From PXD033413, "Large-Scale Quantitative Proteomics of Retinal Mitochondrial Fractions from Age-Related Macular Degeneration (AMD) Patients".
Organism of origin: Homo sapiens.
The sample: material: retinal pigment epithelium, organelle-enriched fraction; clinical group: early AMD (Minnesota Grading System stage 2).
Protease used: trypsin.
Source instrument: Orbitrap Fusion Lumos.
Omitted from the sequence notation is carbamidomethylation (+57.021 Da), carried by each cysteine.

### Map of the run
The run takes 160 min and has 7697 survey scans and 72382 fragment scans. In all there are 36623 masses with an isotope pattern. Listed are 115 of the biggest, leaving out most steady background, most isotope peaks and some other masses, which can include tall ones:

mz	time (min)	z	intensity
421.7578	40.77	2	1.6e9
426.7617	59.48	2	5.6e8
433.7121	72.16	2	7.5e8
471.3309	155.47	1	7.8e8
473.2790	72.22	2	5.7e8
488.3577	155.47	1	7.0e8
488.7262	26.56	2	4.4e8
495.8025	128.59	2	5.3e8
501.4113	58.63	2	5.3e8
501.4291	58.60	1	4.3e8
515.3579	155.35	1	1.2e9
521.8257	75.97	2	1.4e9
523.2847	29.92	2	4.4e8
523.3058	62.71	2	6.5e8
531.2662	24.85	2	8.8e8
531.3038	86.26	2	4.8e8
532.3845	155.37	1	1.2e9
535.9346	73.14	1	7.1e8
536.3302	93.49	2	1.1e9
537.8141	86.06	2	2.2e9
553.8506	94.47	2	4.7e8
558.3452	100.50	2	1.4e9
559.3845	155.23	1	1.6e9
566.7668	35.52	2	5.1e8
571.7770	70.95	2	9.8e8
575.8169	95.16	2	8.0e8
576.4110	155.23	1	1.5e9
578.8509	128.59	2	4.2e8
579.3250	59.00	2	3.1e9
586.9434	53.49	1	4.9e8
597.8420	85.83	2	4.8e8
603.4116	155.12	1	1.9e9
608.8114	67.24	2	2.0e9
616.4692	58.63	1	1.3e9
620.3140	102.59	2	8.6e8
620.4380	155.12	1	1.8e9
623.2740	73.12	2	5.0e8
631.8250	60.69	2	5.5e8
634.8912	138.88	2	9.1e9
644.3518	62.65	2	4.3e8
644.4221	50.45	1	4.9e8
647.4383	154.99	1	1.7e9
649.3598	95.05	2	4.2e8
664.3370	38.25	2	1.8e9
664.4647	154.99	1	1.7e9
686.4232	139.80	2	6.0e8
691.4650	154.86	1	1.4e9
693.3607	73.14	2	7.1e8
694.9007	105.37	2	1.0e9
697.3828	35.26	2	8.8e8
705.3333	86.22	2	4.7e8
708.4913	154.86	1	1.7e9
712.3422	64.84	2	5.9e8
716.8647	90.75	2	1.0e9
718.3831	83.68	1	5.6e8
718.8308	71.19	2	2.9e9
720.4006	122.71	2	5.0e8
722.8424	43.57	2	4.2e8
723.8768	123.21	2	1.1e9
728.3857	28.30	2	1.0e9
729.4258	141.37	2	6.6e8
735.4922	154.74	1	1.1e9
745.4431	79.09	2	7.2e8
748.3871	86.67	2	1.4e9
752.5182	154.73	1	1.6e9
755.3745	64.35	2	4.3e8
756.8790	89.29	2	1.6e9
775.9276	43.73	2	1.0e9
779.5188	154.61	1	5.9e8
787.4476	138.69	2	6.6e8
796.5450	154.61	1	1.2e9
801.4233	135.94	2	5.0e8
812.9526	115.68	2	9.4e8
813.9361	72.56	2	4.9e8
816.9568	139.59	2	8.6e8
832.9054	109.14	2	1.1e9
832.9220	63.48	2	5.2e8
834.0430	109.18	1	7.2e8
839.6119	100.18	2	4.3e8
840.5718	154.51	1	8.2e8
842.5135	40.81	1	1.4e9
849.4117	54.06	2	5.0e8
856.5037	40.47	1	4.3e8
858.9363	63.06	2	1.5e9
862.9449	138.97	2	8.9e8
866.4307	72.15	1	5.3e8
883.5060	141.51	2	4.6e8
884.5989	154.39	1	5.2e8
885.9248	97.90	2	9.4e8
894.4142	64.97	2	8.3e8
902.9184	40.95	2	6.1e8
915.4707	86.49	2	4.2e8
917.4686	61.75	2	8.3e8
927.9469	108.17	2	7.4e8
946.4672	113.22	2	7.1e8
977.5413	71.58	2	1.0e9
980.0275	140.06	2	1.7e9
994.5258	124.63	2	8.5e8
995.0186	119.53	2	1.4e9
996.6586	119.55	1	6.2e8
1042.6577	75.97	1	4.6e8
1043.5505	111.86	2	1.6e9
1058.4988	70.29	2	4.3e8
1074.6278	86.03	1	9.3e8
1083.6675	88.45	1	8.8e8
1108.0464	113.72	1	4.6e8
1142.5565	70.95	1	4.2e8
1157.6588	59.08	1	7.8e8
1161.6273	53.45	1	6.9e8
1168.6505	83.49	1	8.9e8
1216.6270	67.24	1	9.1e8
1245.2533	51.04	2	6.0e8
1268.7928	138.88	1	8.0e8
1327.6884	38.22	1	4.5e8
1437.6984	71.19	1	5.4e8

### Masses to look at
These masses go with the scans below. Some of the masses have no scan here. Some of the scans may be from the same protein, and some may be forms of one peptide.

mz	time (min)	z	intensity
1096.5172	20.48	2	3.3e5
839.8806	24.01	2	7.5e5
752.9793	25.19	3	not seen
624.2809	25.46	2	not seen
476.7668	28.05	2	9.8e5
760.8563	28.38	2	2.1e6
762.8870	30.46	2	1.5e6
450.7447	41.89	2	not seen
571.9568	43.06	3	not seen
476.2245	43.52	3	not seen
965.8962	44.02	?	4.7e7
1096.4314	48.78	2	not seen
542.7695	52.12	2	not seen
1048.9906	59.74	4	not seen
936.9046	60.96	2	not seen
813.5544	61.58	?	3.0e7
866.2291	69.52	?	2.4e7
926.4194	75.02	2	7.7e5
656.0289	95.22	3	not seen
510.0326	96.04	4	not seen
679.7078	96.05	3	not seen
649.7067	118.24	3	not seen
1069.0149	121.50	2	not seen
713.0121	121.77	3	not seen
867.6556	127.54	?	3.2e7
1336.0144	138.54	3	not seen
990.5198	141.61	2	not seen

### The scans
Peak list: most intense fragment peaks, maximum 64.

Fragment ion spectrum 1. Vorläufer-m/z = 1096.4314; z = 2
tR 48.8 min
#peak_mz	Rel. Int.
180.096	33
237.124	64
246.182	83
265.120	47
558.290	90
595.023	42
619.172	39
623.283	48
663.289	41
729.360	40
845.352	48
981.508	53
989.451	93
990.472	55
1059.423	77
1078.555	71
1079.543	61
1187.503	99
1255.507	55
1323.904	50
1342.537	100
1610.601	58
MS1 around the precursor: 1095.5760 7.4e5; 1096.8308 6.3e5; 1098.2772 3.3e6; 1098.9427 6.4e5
Fragment annotation:
a_2+ 237.124
y_2+ 246.182
b_2+ 265.120
y_5+ 623.283
y_10+ 1255.507
y_11+ 1342.537
Likeliest peptide: TYEGMMHSSCQQEMMDVK 90%
From: Acyl-protein thioesterase 1 (LYPLA1, O75608)

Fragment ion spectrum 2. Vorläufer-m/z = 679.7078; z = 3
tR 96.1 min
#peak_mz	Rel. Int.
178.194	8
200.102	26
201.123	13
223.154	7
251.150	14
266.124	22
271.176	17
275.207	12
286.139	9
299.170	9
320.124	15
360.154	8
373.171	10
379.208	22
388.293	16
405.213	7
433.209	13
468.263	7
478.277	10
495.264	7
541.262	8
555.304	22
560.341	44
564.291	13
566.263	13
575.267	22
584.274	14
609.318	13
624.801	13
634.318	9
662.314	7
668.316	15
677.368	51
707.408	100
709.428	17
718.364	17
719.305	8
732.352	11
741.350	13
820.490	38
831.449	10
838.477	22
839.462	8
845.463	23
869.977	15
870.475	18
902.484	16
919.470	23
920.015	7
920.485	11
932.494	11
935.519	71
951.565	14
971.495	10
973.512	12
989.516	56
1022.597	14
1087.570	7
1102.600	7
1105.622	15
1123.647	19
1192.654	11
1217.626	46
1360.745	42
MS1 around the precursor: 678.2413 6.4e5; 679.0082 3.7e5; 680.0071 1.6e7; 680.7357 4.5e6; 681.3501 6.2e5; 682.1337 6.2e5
Fragment annotation:
b_3+ 200.102
int. HL-CO 223.154
int. HL 251.150
int. GAH 266.124
a_4+ 271.176
y_2+ 275.207
int. GLD 286.139
b_4+ 299.170
int. FGD 320.124
int. SGLD 373.171
int. GAHL 379.208
y_3+ 388.293
int. DIFG 433.209
y_8++ 468.263
b_12++ 495.264
int. PASGLD 541.262
y_5+ 560.341
b_7+ 564.291
b_14++ 609.318
b_8+ 677.368
y_6+ 707.408
y_7+ 820.490
b_10+ 845.463
y_17++ 869.977
y_17++ M+1 870.475
b_11+ 932.494
y_8+ 935.519
b_12+ 989.516
b_13+ 1102.600
y_10+ 1105.622
y_11+ 1192.654
b_14+ 1217.626
y_13+ 1360.745
Likeliest peptide: AGAVGAHLPASGLDIFGDLKK 99%
From: Signal peptidase complex catalytic subunit SEC11C (SEC11C, Q9BY50)

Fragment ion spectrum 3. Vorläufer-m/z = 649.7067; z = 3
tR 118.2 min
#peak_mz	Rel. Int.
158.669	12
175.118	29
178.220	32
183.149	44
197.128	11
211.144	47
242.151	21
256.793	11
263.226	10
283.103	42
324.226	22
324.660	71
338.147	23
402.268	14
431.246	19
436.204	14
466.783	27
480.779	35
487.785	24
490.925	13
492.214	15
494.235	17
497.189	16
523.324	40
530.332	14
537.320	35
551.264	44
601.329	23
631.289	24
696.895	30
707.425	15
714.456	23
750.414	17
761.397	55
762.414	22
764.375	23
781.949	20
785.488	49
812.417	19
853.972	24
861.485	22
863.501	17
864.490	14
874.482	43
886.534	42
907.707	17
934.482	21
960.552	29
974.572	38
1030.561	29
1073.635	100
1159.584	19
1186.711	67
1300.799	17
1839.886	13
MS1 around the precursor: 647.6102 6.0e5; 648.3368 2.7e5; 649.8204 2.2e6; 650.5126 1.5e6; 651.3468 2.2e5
Fragment annotation:
y_1+ 175.118
a_2+ 183.149
b_2+ 211.144
b_3+ 324.226
y_6++ 324.660
b_9++ 487.785
y_4+ 494.235
b_10++ 537.320
y_5+ 551.264
y_6-NH3+ 631.289
y_7+ 761.397
y_8+ 874.482
b_9+ 974.572
y_10+ 1030.561
b_10+ 1073.635
b_11+ 1186.711
Likeliest peptide: LPLLLTHEGVLLPGSTMR 99%
From: Lon protease homolog 2, peroxisomal (LONP2, Q86WA8)

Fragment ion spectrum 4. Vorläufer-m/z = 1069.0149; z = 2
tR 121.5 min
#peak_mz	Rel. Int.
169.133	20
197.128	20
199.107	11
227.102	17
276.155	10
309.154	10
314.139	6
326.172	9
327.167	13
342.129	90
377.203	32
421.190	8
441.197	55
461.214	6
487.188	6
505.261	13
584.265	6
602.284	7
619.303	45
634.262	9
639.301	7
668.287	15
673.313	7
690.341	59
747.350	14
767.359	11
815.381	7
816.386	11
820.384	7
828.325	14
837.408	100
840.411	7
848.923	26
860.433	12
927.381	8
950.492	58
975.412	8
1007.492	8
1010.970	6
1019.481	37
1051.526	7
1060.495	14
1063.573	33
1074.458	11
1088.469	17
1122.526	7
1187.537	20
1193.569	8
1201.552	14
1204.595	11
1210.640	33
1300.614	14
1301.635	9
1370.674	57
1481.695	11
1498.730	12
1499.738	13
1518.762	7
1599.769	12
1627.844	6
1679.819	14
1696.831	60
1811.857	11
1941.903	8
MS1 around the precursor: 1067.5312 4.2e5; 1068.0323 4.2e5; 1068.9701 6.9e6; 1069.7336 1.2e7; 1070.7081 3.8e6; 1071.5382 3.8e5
Fragment annotation:
a_2+ 169.133
b_2+ 197.128
int. PT 199.107
int. PE 227.102
y_2+ 276.155
int. PTQ-H2O 309.154
b_3+ 326.172
int. PTQ 327.167
int. PED 342.129
y_3+ 377.203
int. CFL 421.190
b_4+ 441.197
int. FANQ 461.214
y_4+ 505.261
y_5-NH3+ 602.284
y_5+ 619.303
int. PTQCF 634.262
b_6+ 639.301
int. PEDPTQ 668.287
y_6-NH3+ 673.313
y_6+ 690.341
int. PTQCFL 747.350
b_7+ 767.359
y_7-NH3+ 820.384
y_7+ 837.408
y_14-NH3++ 840.411
y_14++ 848.923
b_8+ 927.381
y_8+ 950.492
y_17-NH3++ 1010.970
y_17++ 1019.481
prec-NH3++ 1060.495
y_9+ 1063.573
b_9+ 1074.458
b_10+ 1187.537
y_10+ 1210.640
b_11+ 1300.614
y_11+ 1370.674
y_12-NH3+ 1481.695
y_12+ 1498.730
y_12+ M+1 1499.738
y_13+ 1599.769
y_14-NH3+ 1679.819
y_14+ 1696.831
y_15+ 1811.857
Likeliest peptide: VPEDPTQCFLLFANQTEK 99%
From: NADH-cytochrome b5 reductase 1 (CYB5R1, Q9UHQ9)

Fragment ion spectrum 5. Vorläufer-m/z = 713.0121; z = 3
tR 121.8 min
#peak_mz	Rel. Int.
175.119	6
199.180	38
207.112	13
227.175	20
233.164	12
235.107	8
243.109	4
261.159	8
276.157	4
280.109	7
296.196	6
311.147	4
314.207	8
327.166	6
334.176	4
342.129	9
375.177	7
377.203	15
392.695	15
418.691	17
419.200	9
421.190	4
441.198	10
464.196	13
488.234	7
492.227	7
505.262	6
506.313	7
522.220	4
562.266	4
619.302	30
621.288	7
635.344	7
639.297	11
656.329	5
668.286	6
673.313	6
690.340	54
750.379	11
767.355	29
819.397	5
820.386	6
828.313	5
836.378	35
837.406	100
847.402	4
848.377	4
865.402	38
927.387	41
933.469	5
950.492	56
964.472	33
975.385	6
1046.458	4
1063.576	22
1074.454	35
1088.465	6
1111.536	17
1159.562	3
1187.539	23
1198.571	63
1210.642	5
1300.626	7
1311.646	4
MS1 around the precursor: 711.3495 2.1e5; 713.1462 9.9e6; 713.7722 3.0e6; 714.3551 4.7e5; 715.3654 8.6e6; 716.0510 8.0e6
Same neutral mass as scan 4, in a different charge state and at about the same time. The peaks in common include that scan's y_3+, y_4+, y_5+, y_6+, y_7+, y_8+, y_9+ and y_10+.
Fragment annotation:
int. LL-CO 199.180
int. LL 227.175
int. FL-CO 233.164
int. NQ 243.109
int. FL 261.159
y_2+ 276.157
int. PTQ 327.166
int. PED 342.129
y_3+ 377.203
int. CFL 421.190
b_4+ 441.198
y_4-NH3+ 488.234
y_4+ 505.262
y_5+ 619.302
b_6-H2O+ 621.288
b_6+ 639.297
int. PEDPTQ 668.286
y_6-NH3+ 673.313
y_6+ 690.340
b_7+ 767.355
y_7-H2O+ 819.397
y_7-NH3+ 820.386
y_7+ 837.406
b_8+ 927.387
y_8-NH3+ 933.469
y_8+ 950.492
a_9+ 1046.458
y_9+ 1063.576
b_9+ 1074.454
b_10+ 1187.539
y_10+ 1210.642
b_11+ 1300.626
Likeliest peptide: VPEDPTQCFLLFANQTEK 99%
From: NADH-cytochrome b5 reductase 1 (CYB5R1, Q9UHQ9)

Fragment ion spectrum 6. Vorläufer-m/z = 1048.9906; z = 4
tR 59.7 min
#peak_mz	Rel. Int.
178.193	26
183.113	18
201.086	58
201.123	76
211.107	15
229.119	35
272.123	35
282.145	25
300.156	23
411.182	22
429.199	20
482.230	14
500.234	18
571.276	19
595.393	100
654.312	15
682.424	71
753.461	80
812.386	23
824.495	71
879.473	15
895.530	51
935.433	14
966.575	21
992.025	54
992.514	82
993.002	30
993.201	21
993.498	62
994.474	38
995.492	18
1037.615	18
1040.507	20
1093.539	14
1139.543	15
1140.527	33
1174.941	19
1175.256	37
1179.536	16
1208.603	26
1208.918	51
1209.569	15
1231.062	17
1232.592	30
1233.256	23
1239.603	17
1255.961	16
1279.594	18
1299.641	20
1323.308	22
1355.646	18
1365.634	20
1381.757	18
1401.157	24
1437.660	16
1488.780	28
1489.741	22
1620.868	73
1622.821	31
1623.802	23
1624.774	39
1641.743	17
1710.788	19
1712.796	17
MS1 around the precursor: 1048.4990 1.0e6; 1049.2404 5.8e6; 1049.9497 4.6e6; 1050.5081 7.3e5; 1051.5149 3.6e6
Fragment annotation: none made
Likeliest peptide: unknown

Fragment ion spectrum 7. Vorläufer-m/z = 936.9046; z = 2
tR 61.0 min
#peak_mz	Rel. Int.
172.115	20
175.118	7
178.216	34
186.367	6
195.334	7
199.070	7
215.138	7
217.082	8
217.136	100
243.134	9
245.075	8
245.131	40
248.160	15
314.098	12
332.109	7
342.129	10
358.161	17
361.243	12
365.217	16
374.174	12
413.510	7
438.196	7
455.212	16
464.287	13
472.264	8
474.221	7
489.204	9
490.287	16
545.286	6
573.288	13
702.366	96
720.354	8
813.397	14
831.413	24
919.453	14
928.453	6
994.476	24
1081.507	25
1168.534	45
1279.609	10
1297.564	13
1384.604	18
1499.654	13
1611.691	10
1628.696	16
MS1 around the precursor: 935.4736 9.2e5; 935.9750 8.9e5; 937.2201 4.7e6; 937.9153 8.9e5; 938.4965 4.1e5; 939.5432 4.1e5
Fragment annotation:
int. SE-H2O 199.070
int. LT 215.138
int. SE 217.082
a_2+ 217.136
int. LE 243.134
int. ED 245.075
b_2+ 245.131
y_2+ 248.160
int. EDS-H2O 314.098
int. EDS 332.109
int. EPD 342.129
int. LED 358.161
y_3+ 361.243
b_3+ 374.174
int. PDEL 455.212
b_4+ 489.204
y_4+ 490.287
y_6+ 702.366
y_7-H2O+ 813.397
y_7+ 831.413
y_8+ 994.476
y_9+ 1081.507
y_10+ 1168.534
y_11+ 1297.564
y_12+ 1384.604
y_13+ 1499.654
y_14+ 1628.696
Likeliest peptide: MLEDSESSYEPDELTK 99%
From: Neogenin (NEO1, Q92859)

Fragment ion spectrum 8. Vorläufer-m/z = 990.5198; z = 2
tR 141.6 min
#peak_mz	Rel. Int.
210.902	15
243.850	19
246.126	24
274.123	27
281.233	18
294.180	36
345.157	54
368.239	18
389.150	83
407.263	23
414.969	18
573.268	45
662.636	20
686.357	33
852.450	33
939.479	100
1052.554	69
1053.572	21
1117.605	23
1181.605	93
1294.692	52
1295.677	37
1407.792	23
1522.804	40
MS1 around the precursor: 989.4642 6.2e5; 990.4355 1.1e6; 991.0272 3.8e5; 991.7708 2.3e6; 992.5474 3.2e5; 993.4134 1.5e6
Fragment annotation:
int. LC-CO 246.126
int. LC 274.123
y_2+ 294.180
b_3+ 345.157
int. CLD 389.150
y_3+ 407.263
b_5+ 573.268
b_6+ 686.357
y_7+ 852.450
y_8+ 939.479
y_9+ 1052.554
y_10+ 1181.605
y_11+ 1294.692
y_12+ 1407.792
y_13+ 1522.804
Likeliest peptide: ALCLDLLELSTTNEIFK 99%
From: Utrophin (UTRN, P46939)

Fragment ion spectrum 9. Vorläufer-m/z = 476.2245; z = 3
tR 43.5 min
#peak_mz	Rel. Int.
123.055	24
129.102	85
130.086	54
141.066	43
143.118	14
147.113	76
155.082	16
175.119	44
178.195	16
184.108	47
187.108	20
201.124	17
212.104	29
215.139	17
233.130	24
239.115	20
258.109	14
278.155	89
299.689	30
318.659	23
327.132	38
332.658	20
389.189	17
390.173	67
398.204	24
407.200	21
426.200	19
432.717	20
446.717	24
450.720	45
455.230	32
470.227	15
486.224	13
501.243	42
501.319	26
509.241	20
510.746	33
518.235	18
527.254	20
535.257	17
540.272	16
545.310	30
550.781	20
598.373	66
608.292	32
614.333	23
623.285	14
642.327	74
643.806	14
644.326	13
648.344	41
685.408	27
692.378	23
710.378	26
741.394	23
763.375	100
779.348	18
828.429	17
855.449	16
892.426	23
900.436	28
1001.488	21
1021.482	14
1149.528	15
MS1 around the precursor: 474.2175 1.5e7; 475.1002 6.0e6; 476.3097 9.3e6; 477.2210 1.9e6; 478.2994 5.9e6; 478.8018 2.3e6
Fragment annotation:
b_2-H2O+ 123.055
y_1-H2O+ 129.102
y_1-NH3+ 130.086
b_2+ 141.066
y_1+ 147.113
int. T(-h2o)A 155.082
a_3+ 184.108
int. VT 201.124
b_3+ 212.104
int. TH 239.115
int. QE 258.109
y_2+ 278.155
b_4+ 327.132
b_7++ 332.658
y_3-H2O+ 389.189
b_8++ 390.173
a_5+ 398.204
y_3+ 407.200
b_5+ 426.200
b_9++ 446.717
y_7++ 450.720
prec-H2O+++ 470.227
int. DLQE 486.224
y_8++ 501.243
b_6-H2O+ 509.241
b_10++ 510.746
y_4-NH3+ 518.235
b_6+ 527.254
y_4+ 535.257
y_9++ 550.781
y_10++ 608.292
y_11++ 643.806
y_5+ 648.344
y_6+ 763.375
b_8+ 779.348
b_9+ 892.426
y_7+ 900.436
y_8+ 1001.488
b_11+ 1149.528
Likeliest peptide: GT(-h2o)ADVTHDLQEMK 85%
From: Solute carrier family 2, facilitated glucose transporter member 1 (SLC2A1, P11166)

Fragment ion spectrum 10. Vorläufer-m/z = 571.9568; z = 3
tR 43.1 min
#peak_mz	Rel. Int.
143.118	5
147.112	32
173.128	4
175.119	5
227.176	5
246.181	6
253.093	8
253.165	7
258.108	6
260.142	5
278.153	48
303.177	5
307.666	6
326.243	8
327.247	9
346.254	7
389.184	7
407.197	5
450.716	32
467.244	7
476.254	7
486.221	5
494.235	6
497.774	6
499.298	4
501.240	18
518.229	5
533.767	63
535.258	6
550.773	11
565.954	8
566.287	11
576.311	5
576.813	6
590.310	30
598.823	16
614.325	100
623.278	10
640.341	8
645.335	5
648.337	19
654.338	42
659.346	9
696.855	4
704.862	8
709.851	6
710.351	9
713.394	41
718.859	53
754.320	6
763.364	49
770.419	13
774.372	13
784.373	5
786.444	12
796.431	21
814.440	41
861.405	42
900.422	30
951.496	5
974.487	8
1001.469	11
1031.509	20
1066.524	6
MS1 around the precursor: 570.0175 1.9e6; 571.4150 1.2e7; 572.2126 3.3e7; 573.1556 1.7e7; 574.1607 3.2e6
Against scan 9, the neutral mass is about 287.20 Da heavier. Shared peaks include scan 9's y_4+, y_5+, y_6+, y_7+, y_7++, y_8+, y_8++ and y_9++. Moved by the same mass, divided by the ion's charge: that scan's b_3+ to 499.298 (b_5+ here), b_4+ to 614.325 (b_6+ here), b_5+ to 713.394 (b_7+ here), b_6+ to 814.440 (b_8+ here), b_7++ to 476.254 (b_9++ here).
Fragment annotation:
y_1+ 147.112
int. HD 253.093
b_2-NH3+ 253.165
int. QE 258.108
y_2-H2O+ 260.142
y_2+ 278.153
b_6++ 307.666
y_3-H2O+ 389.184
y_3+ 407.197
y_7++ 450.716
b_9-H2O++ 467.244
b_9++ 476.254
int. DLQE 486.221
int. HDLQ 494.235
b_5+ 499.298
y_8++ 501.240
y_4-NH3+ 518.229
b_10++ 533.767
y_4+ 535.258
y_9++ 550.773
prec-H2O+++ 565.954
prec-NH3+++ 566.287
b_11++ 590.310
b_6+ 614.325
b_12-H2O++ 645.335
y_5+ 648.337
b_12++ 654.338
b_13-H2O++ 709.851
b_13-NH3++ 710.351
b_7+ 713.394
b_13++ 718.859
y_6+ 763.364
b_14++ 784.373
a_8+ 786.444
b_8-H2O+ 796.431
b_8+ 814.440
y_7+ 900.422
b_9+ 951.496
y_8+ 1001.469
b_10+ 1066.524
Likeliest peptide: LRGTADVTHDLQEMK 99%
From: Solute carrier family 2, facilitated glucose transporter member 1 (SLC2A1, P11166)

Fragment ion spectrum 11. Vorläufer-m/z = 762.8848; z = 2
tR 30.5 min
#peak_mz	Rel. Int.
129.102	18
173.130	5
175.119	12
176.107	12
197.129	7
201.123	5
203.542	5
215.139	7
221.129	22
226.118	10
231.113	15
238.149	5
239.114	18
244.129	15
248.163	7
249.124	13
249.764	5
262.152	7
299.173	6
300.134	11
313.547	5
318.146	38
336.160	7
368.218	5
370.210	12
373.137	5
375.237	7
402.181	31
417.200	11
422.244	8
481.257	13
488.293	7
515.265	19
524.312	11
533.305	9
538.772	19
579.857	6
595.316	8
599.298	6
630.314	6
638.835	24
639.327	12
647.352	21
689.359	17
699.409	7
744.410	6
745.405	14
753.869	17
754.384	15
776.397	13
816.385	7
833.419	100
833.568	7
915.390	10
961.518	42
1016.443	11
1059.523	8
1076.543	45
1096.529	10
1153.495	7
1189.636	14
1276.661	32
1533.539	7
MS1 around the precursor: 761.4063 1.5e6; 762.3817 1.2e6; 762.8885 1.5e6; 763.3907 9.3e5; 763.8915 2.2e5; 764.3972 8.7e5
Fragment annotation:
int. SL-CO 173.130
y_1+ 175.119
int. TL-H2O 197.129
int. SL 201.123
int. TL 215.139
a_2+ 221.129
b_2-H2O+ 231.113
int. DK 244.129
b_2+ 249.124
y_2+ 262.152
b_3-H2O+ 318.146
b_3+ 336.160
y_3+ 375.237
int. TSLD 417.200
y_9++ 481.257
y_5+ 533.305
y_10++ 538.772
y_11++ 595.316
y_6-NH3+ 630.314
y_12++ 638.835
y_6+ 647.352
y_13++ 689.359
prec-NH3++ 754.384
y_7+ 776.397
y_8-NH3+ 816.385
y_8+ 833.419
y_9+ 961.518
y_10-NH3+ 1059.523
y_10+ 1076.543
y_11+ 1189.636
y_12+ 1276.661
Likeliest peptide: FTSLDKGENGTLSR 99%
From: Calcineurin B homologous protein 1 (CHP1, Q99653)

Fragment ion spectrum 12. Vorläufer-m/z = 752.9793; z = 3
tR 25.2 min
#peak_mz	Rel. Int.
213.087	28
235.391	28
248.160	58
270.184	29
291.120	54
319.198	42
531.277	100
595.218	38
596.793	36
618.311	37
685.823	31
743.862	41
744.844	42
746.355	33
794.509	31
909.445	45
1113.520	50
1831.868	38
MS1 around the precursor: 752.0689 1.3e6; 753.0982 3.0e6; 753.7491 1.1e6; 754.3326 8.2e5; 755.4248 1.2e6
Fragment annotation:
int. PD 213.087
y_2+ 248.160
b_3-H2O+ 291.120
y_3+ 319.198
y_5+ 531.277
y_6+ 618.311
y_12++ 685.823
y_7+ 746.355
y_8+ 909.445
y_10+ 1113.520
Likeliest peptide: GNHCEECKEGFYQSPDATK 90%
From: Multiple epidermal growth factor-like domains protein 9 (MEGF9, Q9H1U4)

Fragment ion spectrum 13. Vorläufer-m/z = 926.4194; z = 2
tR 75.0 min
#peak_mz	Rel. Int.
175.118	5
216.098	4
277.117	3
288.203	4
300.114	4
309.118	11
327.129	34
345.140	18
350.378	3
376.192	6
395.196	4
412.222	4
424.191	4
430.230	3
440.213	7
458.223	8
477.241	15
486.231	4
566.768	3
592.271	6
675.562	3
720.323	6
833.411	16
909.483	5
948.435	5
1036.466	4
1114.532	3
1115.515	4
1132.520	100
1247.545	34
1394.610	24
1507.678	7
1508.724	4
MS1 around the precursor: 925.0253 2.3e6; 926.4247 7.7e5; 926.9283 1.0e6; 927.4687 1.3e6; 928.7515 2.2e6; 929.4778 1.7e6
Fragment annotation:
y_1+ 175.118
int. SQ 216.098
b_3-H2O+ 327.129
b_3+ 345.140
y_3+ 376.192
a_4+ 430.230
b_4-H2O+ 440.213
b_4+ 458.223
y_4+ 477.241
y_10++ 566.768
y_5+ 592.271
b_6+ 720.323
y_7+ 833.411
y_8+ 948.435
b_10+ 1132.520
y_11+ 1247.545
y_12+ 1394.610
y_13+ 1507.678
Likeliest peptide: ESQLFDPSDLQDTSNR 99%
From: LIM and calponin homology domains-containing protein 1 (LIMCH1, Q9UPQ0)

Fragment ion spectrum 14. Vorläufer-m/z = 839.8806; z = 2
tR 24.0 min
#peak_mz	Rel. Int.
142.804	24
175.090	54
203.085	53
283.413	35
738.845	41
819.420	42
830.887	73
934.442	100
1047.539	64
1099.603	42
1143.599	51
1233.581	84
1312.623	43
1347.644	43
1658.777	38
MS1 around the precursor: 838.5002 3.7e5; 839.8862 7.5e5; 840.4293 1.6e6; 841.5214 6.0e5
Fragment annotation:
a_2+ 175.090
b_2+ 203.085
y_13++ 738.845
y_7+ 819.420
prec-H2O++ 830.887
y_8+ 934.442
y_9+ 1047.539
y_11+ 1233.581
y_12+ 1347.644
Likeliest peptide: AMENGEIDQASEEKK 90%
From: Oxysterol-binding protein-related protein 1 (OSBPL1A, Q9BXW6)

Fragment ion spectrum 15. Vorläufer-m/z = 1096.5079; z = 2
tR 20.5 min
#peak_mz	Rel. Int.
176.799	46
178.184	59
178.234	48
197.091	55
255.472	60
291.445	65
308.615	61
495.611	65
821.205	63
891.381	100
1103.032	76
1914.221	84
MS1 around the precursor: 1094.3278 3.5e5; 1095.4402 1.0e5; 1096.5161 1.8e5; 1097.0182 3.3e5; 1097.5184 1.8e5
Fragment annotation:
y_8+ 891.381
Likeliest peptide: NDVSEEKDQKKPENEMSGK 60%
From: LIM and calponin homology domains-containing protein 1 (LIMCH1, Q9UPQ0), if the peptide is right

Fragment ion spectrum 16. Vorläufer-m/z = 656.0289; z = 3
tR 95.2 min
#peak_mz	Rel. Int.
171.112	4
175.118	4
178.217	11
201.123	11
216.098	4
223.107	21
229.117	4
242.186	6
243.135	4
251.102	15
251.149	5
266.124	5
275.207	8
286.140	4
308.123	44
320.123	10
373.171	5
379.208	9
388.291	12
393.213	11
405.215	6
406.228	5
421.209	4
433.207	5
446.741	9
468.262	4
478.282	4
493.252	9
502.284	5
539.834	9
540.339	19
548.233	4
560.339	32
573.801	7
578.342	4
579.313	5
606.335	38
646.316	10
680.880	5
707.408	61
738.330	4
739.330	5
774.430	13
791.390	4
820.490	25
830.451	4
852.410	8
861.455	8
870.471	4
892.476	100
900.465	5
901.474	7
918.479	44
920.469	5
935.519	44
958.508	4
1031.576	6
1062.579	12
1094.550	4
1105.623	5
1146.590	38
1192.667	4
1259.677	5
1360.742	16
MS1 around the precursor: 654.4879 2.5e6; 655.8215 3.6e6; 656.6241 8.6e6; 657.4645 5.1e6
Compared with scan 2, this peptide measures about 71.04 Da lighter. The peaks in common include scan 2's y_5+, y_6+, y_7+, y_8+, y_8++, y_10+, y_11+ and y_13+. Moved by the same mass: that scan's b_7+ to 493.252 (b_6+ here), b_8+ to 606.335 (b_7+ here), b_10+ to 774.430 (b_9+ here), b_11+ to 861.455 (b_10+ here), b_12+ to 918.479 (b_11+ here).
Fragment annotation:
int. AV 171.112
int. LD-CO 201.123
int. ASG 216.098
int. LD 229.117
int. LK 242.186
int. HL 251.149
int. GAH 266.124
y_2+ 275.207
int. GLD 286.140
int. FGD 320.123
int. SGLD 373.171
int. GAHL 379.208
y_3+ 388.291
int. DIFG 433.207
y_8++ 468.262
b_6+ 493.252
y_5+ 560.339
b_13++ 573.801
a_7+ 578.342
b_7+ 606.335
y_13++ 680.880
y_6+ 707.408
b_9+ 774.430
y_7+ 820.490
b_10+ 861.455
b_11-H2O+ 900.465
b_19-H2O++ 901.474
b_11+ 918.479
y_8+ 935.519
y_10+ 1105.623
b_13+ 1146.590
y_11+ 1192.667
b_14+ 1259.677
y_13+ 1360.742
Likeliest peptide: GAVGAHLPASGLDIFGDLKK 99%
From: Signal peptidase complex catalytic subunit SEC11C (SEC11C, Q9BY50)

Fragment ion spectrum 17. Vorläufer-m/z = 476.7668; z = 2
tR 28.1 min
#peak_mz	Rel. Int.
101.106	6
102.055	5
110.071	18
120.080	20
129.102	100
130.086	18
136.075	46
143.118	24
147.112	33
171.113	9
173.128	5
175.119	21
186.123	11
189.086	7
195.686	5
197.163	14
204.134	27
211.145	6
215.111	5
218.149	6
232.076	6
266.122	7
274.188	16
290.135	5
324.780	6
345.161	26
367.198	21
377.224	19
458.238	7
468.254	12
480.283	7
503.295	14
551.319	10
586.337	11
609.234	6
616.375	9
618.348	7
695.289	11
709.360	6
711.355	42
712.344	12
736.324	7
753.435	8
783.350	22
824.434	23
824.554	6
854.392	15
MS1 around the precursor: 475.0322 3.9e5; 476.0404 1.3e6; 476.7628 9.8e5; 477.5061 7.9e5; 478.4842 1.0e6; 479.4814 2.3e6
Fragment annotation:
a_1+ 101.106
y_1-H2O+ 129.102
y_1-NH3+ 130.086
immonium Y 136.075
y_1+ 147.112
y_2-H2O+ 186.123
y_2+ 204.134
int. LCA 345.161
y_3+ 367.198
prec-NH3++ 468.254
y_4+ 480.283
y_5+ 551.319
b_5+ 586.337
y_6+ 711.355
y_7+ 824.434
Likeliest peptide: KLCALYGK 99%
From: Oxysterol-binding protein-related protein 1 (OSBPL1A, Q9BXW6)

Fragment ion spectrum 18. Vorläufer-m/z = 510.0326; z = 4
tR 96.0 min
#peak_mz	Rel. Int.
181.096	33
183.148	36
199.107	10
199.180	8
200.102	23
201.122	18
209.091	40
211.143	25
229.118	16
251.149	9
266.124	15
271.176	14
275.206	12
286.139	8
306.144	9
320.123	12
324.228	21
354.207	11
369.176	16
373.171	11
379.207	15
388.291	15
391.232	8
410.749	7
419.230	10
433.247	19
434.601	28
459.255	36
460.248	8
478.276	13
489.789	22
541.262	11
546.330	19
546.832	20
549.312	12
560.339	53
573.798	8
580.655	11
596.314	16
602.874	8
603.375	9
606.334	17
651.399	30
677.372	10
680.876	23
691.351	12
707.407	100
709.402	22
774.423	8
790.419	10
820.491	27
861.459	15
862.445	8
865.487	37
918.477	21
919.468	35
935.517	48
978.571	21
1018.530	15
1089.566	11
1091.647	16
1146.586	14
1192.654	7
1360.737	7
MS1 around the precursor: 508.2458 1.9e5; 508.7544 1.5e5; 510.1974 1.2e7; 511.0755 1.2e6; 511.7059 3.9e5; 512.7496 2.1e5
Same neutral mass as scan 2, in a different charge state and at about the same time. Recurring here: that scan's y_2+, y_3+, y_5+, y_6+, y_7+, y_8+, y_11+ and y_13+.
Fragment annotation:
b_3+ 200.102
int. GAH 266.124
y_2+ 275.206
int. GLD 286.139
int. FGD 320.123
y_6++ 354.207
int. SGLD 373.171
int. GAHL 379.207
y_3+ 388.291
y_7++ 410.749
y_8-H2O++ 459.255
int. PASGLD 541.262
y_5+ 560.339
b_8+ 677.372
y_13++ 680.876
y_6+ 707.407
b_9+ 774.423
y_7+ 820.491
y_17-NH3++ 861.459
y_8+ 935.517
y_11+ 1192.654
y_13+ 1360.737
Likeliest peptide: AGAVGAHLPASGLDIFGDLKK 99%
From: Signal peptidase complex catalytic subunit SEC11C (SEC11C, Q9BY50)
Likely also present: EPPLLLGVLHPNTK, 3+, precursor 509.97. Ions: y_5+ 596.314, y_6+ 709.402, y_8+ 865.487, y_9+ 978.571, y_10+ 1091.647

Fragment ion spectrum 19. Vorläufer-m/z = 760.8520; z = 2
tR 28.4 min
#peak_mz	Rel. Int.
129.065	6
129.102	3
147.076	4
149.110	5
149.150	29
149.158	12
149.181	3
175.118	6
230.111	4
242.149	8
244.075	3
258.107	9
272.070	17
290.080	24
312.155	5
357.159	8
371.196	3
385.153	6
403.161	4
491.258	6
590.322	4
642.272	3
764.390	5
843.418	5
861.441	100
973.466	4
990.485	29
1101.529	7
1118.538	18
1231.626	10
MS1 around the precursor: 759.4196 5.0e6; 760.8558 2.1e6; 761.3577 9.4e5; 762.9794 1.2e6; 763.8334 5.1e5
Fragment annotation:
y_1+ 175.118
int. QT 230.111
int. IQ 242.149
int. QE 258.107
b_2-H2O+ 272.070
b_2+ 290.080
b_3-H2O+ 385.153
b_3+ 403.161
y_4+ 491.258
y_5+ 590.322
y_7+ 764.390
y_8+ 861.441
y_9-NH3+ 973.466
y_9+ 990.485
y_10-NH3+ 1101.529
y_10+ 1118.538
y_11+ 1231.626
Likeliest peptide: ECIQEPSSVSQTR 99%
From: Utrophin (UTRN, P46939)

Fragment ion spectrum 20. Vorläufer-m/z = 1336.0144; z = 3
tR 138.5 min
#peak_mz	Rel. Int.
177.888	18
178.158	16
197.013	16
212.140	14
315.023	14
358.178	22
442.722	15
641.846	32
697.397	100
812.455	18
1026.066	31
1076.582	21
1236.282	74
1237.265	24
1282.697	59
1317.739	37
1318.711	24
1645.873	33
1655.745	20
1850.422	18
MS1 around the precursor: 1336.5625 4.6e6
Fragment annotation:
int. PPY 358.178
y_13++ 641.846
y_7+ 697.397
y_20++ 1026.066
y_21++ 1076.582
y_13+ 1282.697
Likeliest peptide: VSIPPYPIAGGVDDLDEDTPPIVSQFPGTMAKPPGSLAR via the M+1 peak 60%
From: Stromal interaction molecule 2 (STIM2, Q9P246), if the peptide is right

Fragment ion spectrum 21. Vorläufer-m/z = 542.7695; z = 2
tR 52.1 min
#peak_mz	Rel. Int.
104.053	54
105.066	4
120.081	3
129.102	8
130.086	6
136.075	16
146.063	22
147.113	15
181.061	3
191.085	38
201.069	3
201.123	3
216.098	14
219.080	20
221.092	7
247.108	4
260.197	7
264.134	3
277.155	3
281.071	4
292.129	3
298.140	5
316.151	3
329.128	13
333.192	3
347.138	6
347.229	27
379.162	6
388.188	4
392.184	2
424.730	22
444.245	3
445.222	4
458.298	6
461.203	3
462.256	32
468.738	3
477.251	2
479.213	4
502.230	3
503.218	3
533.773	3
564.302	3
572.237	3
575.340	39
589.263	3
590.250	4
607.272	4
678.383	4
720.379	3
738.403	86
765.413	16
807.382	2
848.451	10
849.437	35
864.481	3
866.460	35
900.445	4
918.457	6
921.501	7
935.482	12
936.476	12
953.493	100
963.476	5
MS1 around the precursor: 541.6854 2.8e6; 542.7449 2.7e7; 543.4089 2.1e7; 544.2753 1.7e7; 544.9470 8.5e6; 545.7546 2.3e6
Fragment annotation:
immonium M 104.053
y_1-H2O+ 129.102
y_1-NH3+ 130.086
immonium Y 136.075
y_1+ 147.113
a_2+ 191.085
b_2-H2O+ 201.069
int. SL 201.123
int. SQ 216.098
b_2+ 219.080
y_2+ 260.197
int. QY-CO 264.134
int. YL 277.155
int. QY 292.129
int. LDS-H2O 298.140
int. LDS 316.151
b_3-H2O+ 329.128
b_3+ 347.138
y_3+ 347.229
int. SQY 379.162
int. YLD 392.184
y_7-H2O++ 424.730
y_4-H2O+ 444.245
y_4+ 462.256
y_8-NH3++ 468.738
y_8++ 477.251
int. YLDS 479.213
y_5+ 575.340
y_6+ 738.403
y_7-H2O+ 848.451
y_7-NH3+ 849.437
y_7+ 866.460
y_8-H2O+ 935.482
y_8-NH3+ 936.476
y_8+ 953.493
Likeliest peptide: MSQYLDSLK 99%
From: NADH-cytochrome b5 reductase 1 (CYB5R1, Q9UHQ9)
Likely also present: YGVSGYPTLK, 2+, precursor 542.79. Ions: b_2+ 221.092, y_4+ 458.298, y_6+ 678.383, y_7+ 765.413, y_8+ 864.481, y_9+ 921.501

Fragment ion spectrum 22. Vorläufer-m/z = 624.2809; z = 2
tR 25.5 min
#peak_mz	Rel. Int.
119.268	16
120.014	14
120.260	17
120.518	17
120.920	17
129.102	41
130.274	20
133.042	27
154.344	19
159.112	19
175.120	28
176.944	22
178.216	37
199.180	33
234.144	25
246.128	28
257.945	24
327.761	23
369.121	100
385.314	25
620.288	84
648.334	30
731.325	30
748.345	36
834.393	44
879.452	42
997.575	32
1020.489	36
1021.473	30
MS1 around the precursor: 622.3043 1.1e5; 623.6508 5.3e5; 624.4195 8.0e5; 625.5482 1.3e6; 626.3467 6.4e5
Fragment annotation:
y_1-H2O+ 129.102
immonium C(cam) 133.042
y_2+ 234.144
b_3-H2O+ 369.121
y_6+ 620.288
y_7-NH3+ 731.325
y_7+ 748.345
y_9+ 1021.473
Likeliest peptide: EPCLQGEAESK 90%
From: CMP-N-acetylneuraminate-beta-galactosamide-alpha-2,3-sialyltransferase 4 (ST3GAL4, Q11206)

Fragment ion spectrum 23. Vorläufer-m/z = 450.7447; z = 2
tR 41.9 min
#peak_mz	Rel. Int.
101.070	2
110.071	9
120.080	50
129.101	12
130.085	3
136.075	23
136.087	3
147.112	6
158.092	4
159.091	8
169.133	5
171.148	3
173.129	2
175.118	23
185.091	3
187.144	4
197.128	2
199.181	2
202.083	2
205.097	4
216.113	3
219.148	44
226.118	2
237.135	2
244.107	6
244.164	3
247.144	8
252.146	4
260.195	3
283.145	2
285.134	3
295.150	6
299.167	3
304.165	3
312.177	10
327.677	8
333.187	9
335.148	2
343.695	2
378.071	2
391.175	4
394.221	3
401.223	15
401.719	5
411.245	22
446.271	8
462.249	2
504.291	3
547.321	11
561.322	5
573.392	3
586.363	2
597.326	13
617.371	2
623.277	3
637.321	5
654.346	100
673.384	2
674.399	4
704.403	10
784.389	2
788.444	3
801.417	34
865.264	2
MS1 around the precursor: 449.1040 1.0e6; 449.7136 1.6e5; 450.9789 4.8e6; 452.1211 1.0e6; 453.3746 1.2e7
Fragment annotation:
immonium H 110.071
immonium F 120.080
y_1-NH3+ 158.092
immonium W 159.091
y_1+ 175.118
int. FG 205.097
int. GW-CO 216.113
a_2+ 219.148
int. VH 237.135
int. GW 244.107
b_2+ 247.144
y_2-NH3+ 295.150
y_4++ 299.167
b_3+ 304.165
y_2+ 312.177
y_5++ 327.677
int. FGW 391.175
y_3-NH3+ 394.221
y_3+ 411.245
y_4+ 597.326
y_5-NH3+ 637.321
y_5+ 654.346
y_6-NH3+ 784.389
y_6+ 801.417
Likeliest peptide: VFGWVHR 99%
From: Asparagine--tRNA ligase, cytoplasmic (NARS1, O43776)

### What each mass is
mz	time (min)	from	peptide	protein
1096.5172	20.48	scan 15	NDVSEEKDQKKPENEMSGK (uncertain)	LIMCH1, if the peptide is right
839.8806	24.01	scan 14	AMENGEIDQASEEKK	OSBPL1A
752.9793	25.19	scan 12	GNHCEECKEGFYQSPDATK	MEGF9
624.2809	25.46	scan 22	EPCLQGEAESK	ST3GAL4
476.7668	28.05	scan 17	KLCALYGK	OSBPL1A
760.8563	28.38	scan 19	ECIQEPSSVSQTR	UTRN
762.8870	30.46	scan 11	FTSLDKGENGTLSR	CHP1
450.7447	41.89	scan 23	VFGWVHR	NARS1
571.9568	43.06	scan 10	LRGTADVTHDLQEMK	SLC2A1
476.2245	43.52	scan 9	GT(-h2o)ADVTHDLQEMK	SLC2A1
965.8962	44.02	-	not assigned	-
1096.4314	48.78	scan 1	TYEGMMHSSCQQEMMDVK	LYPLA1
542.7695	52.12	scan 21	MSQYLDSLK	CYB5R1
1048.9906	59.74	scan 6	not assigned	-
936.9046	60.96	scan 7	MLEDSESSYEPDELTK	NEO1
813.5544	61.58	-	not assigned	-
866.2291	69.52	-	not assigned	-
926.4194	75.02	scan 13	ESQLFDPSDLQDTSNR	LIMCH1
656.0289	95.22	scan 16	GAVGAHLPASGLDIFGDLKK	SEC11C
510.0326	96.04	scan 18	AGAVGAHLPASGLDIFGDLKK	SEC11C
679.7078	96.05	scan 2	AGAVGAHLPASGLDIFGDLKK	SEC11C
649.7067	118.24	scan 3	LPLLLTHEGVLLPGSTMR	LONP2
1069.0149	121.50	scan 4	VPEDPTQCFLLFANQTEK	CYB5R1
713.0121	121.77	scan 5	VPEDPTQCFLLFANQTEK	CYB5R1
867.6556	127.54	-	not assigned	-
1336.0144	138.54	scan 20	VSIPPYPIAGGVDDLDEDTPPIVSQFPGTMAKPPGSLAR via the M+1 peak (uncertain)	STIM2, if the peptide is right
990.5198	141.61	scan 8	ALCLDLLELSTTNEIFK	UTRN

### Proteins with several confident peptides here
- Scans 2, 16 and 18: 2 peptides of Signal peptidase complex catalytic subunit SEC11C (SEC11C, Q9BY50). These scans cover residues 4-24 of its 192 residues.
- Scans 4, 5 and 21: 2 peptides of NADH-cytochrome b5 reductase 1 (CYB5R1, Q9UHQ9). These scans cover residues 131-139 and 201-218 of its 305 residues.
- Scans 8 and 19: 2 peptides of Utrophin (UTRN, P46939). These scans cover residues 2184-2196 and 2875-2891 of its 3433 residues.
- Scans 9 and 10: 2 peptides of Solute carrier family 2, facilitated glucose transporter member 1 (SLC2A1, P11166). These scans cover residues 231-245 of its 492 residues.
- Scans 14 and 17: 2 peptides of Oxysterol-binding protein-related protein 1 (OSBPL1A, Q9BXW6). These scans cover residues 767-774 and 880-894 of its 950 residues.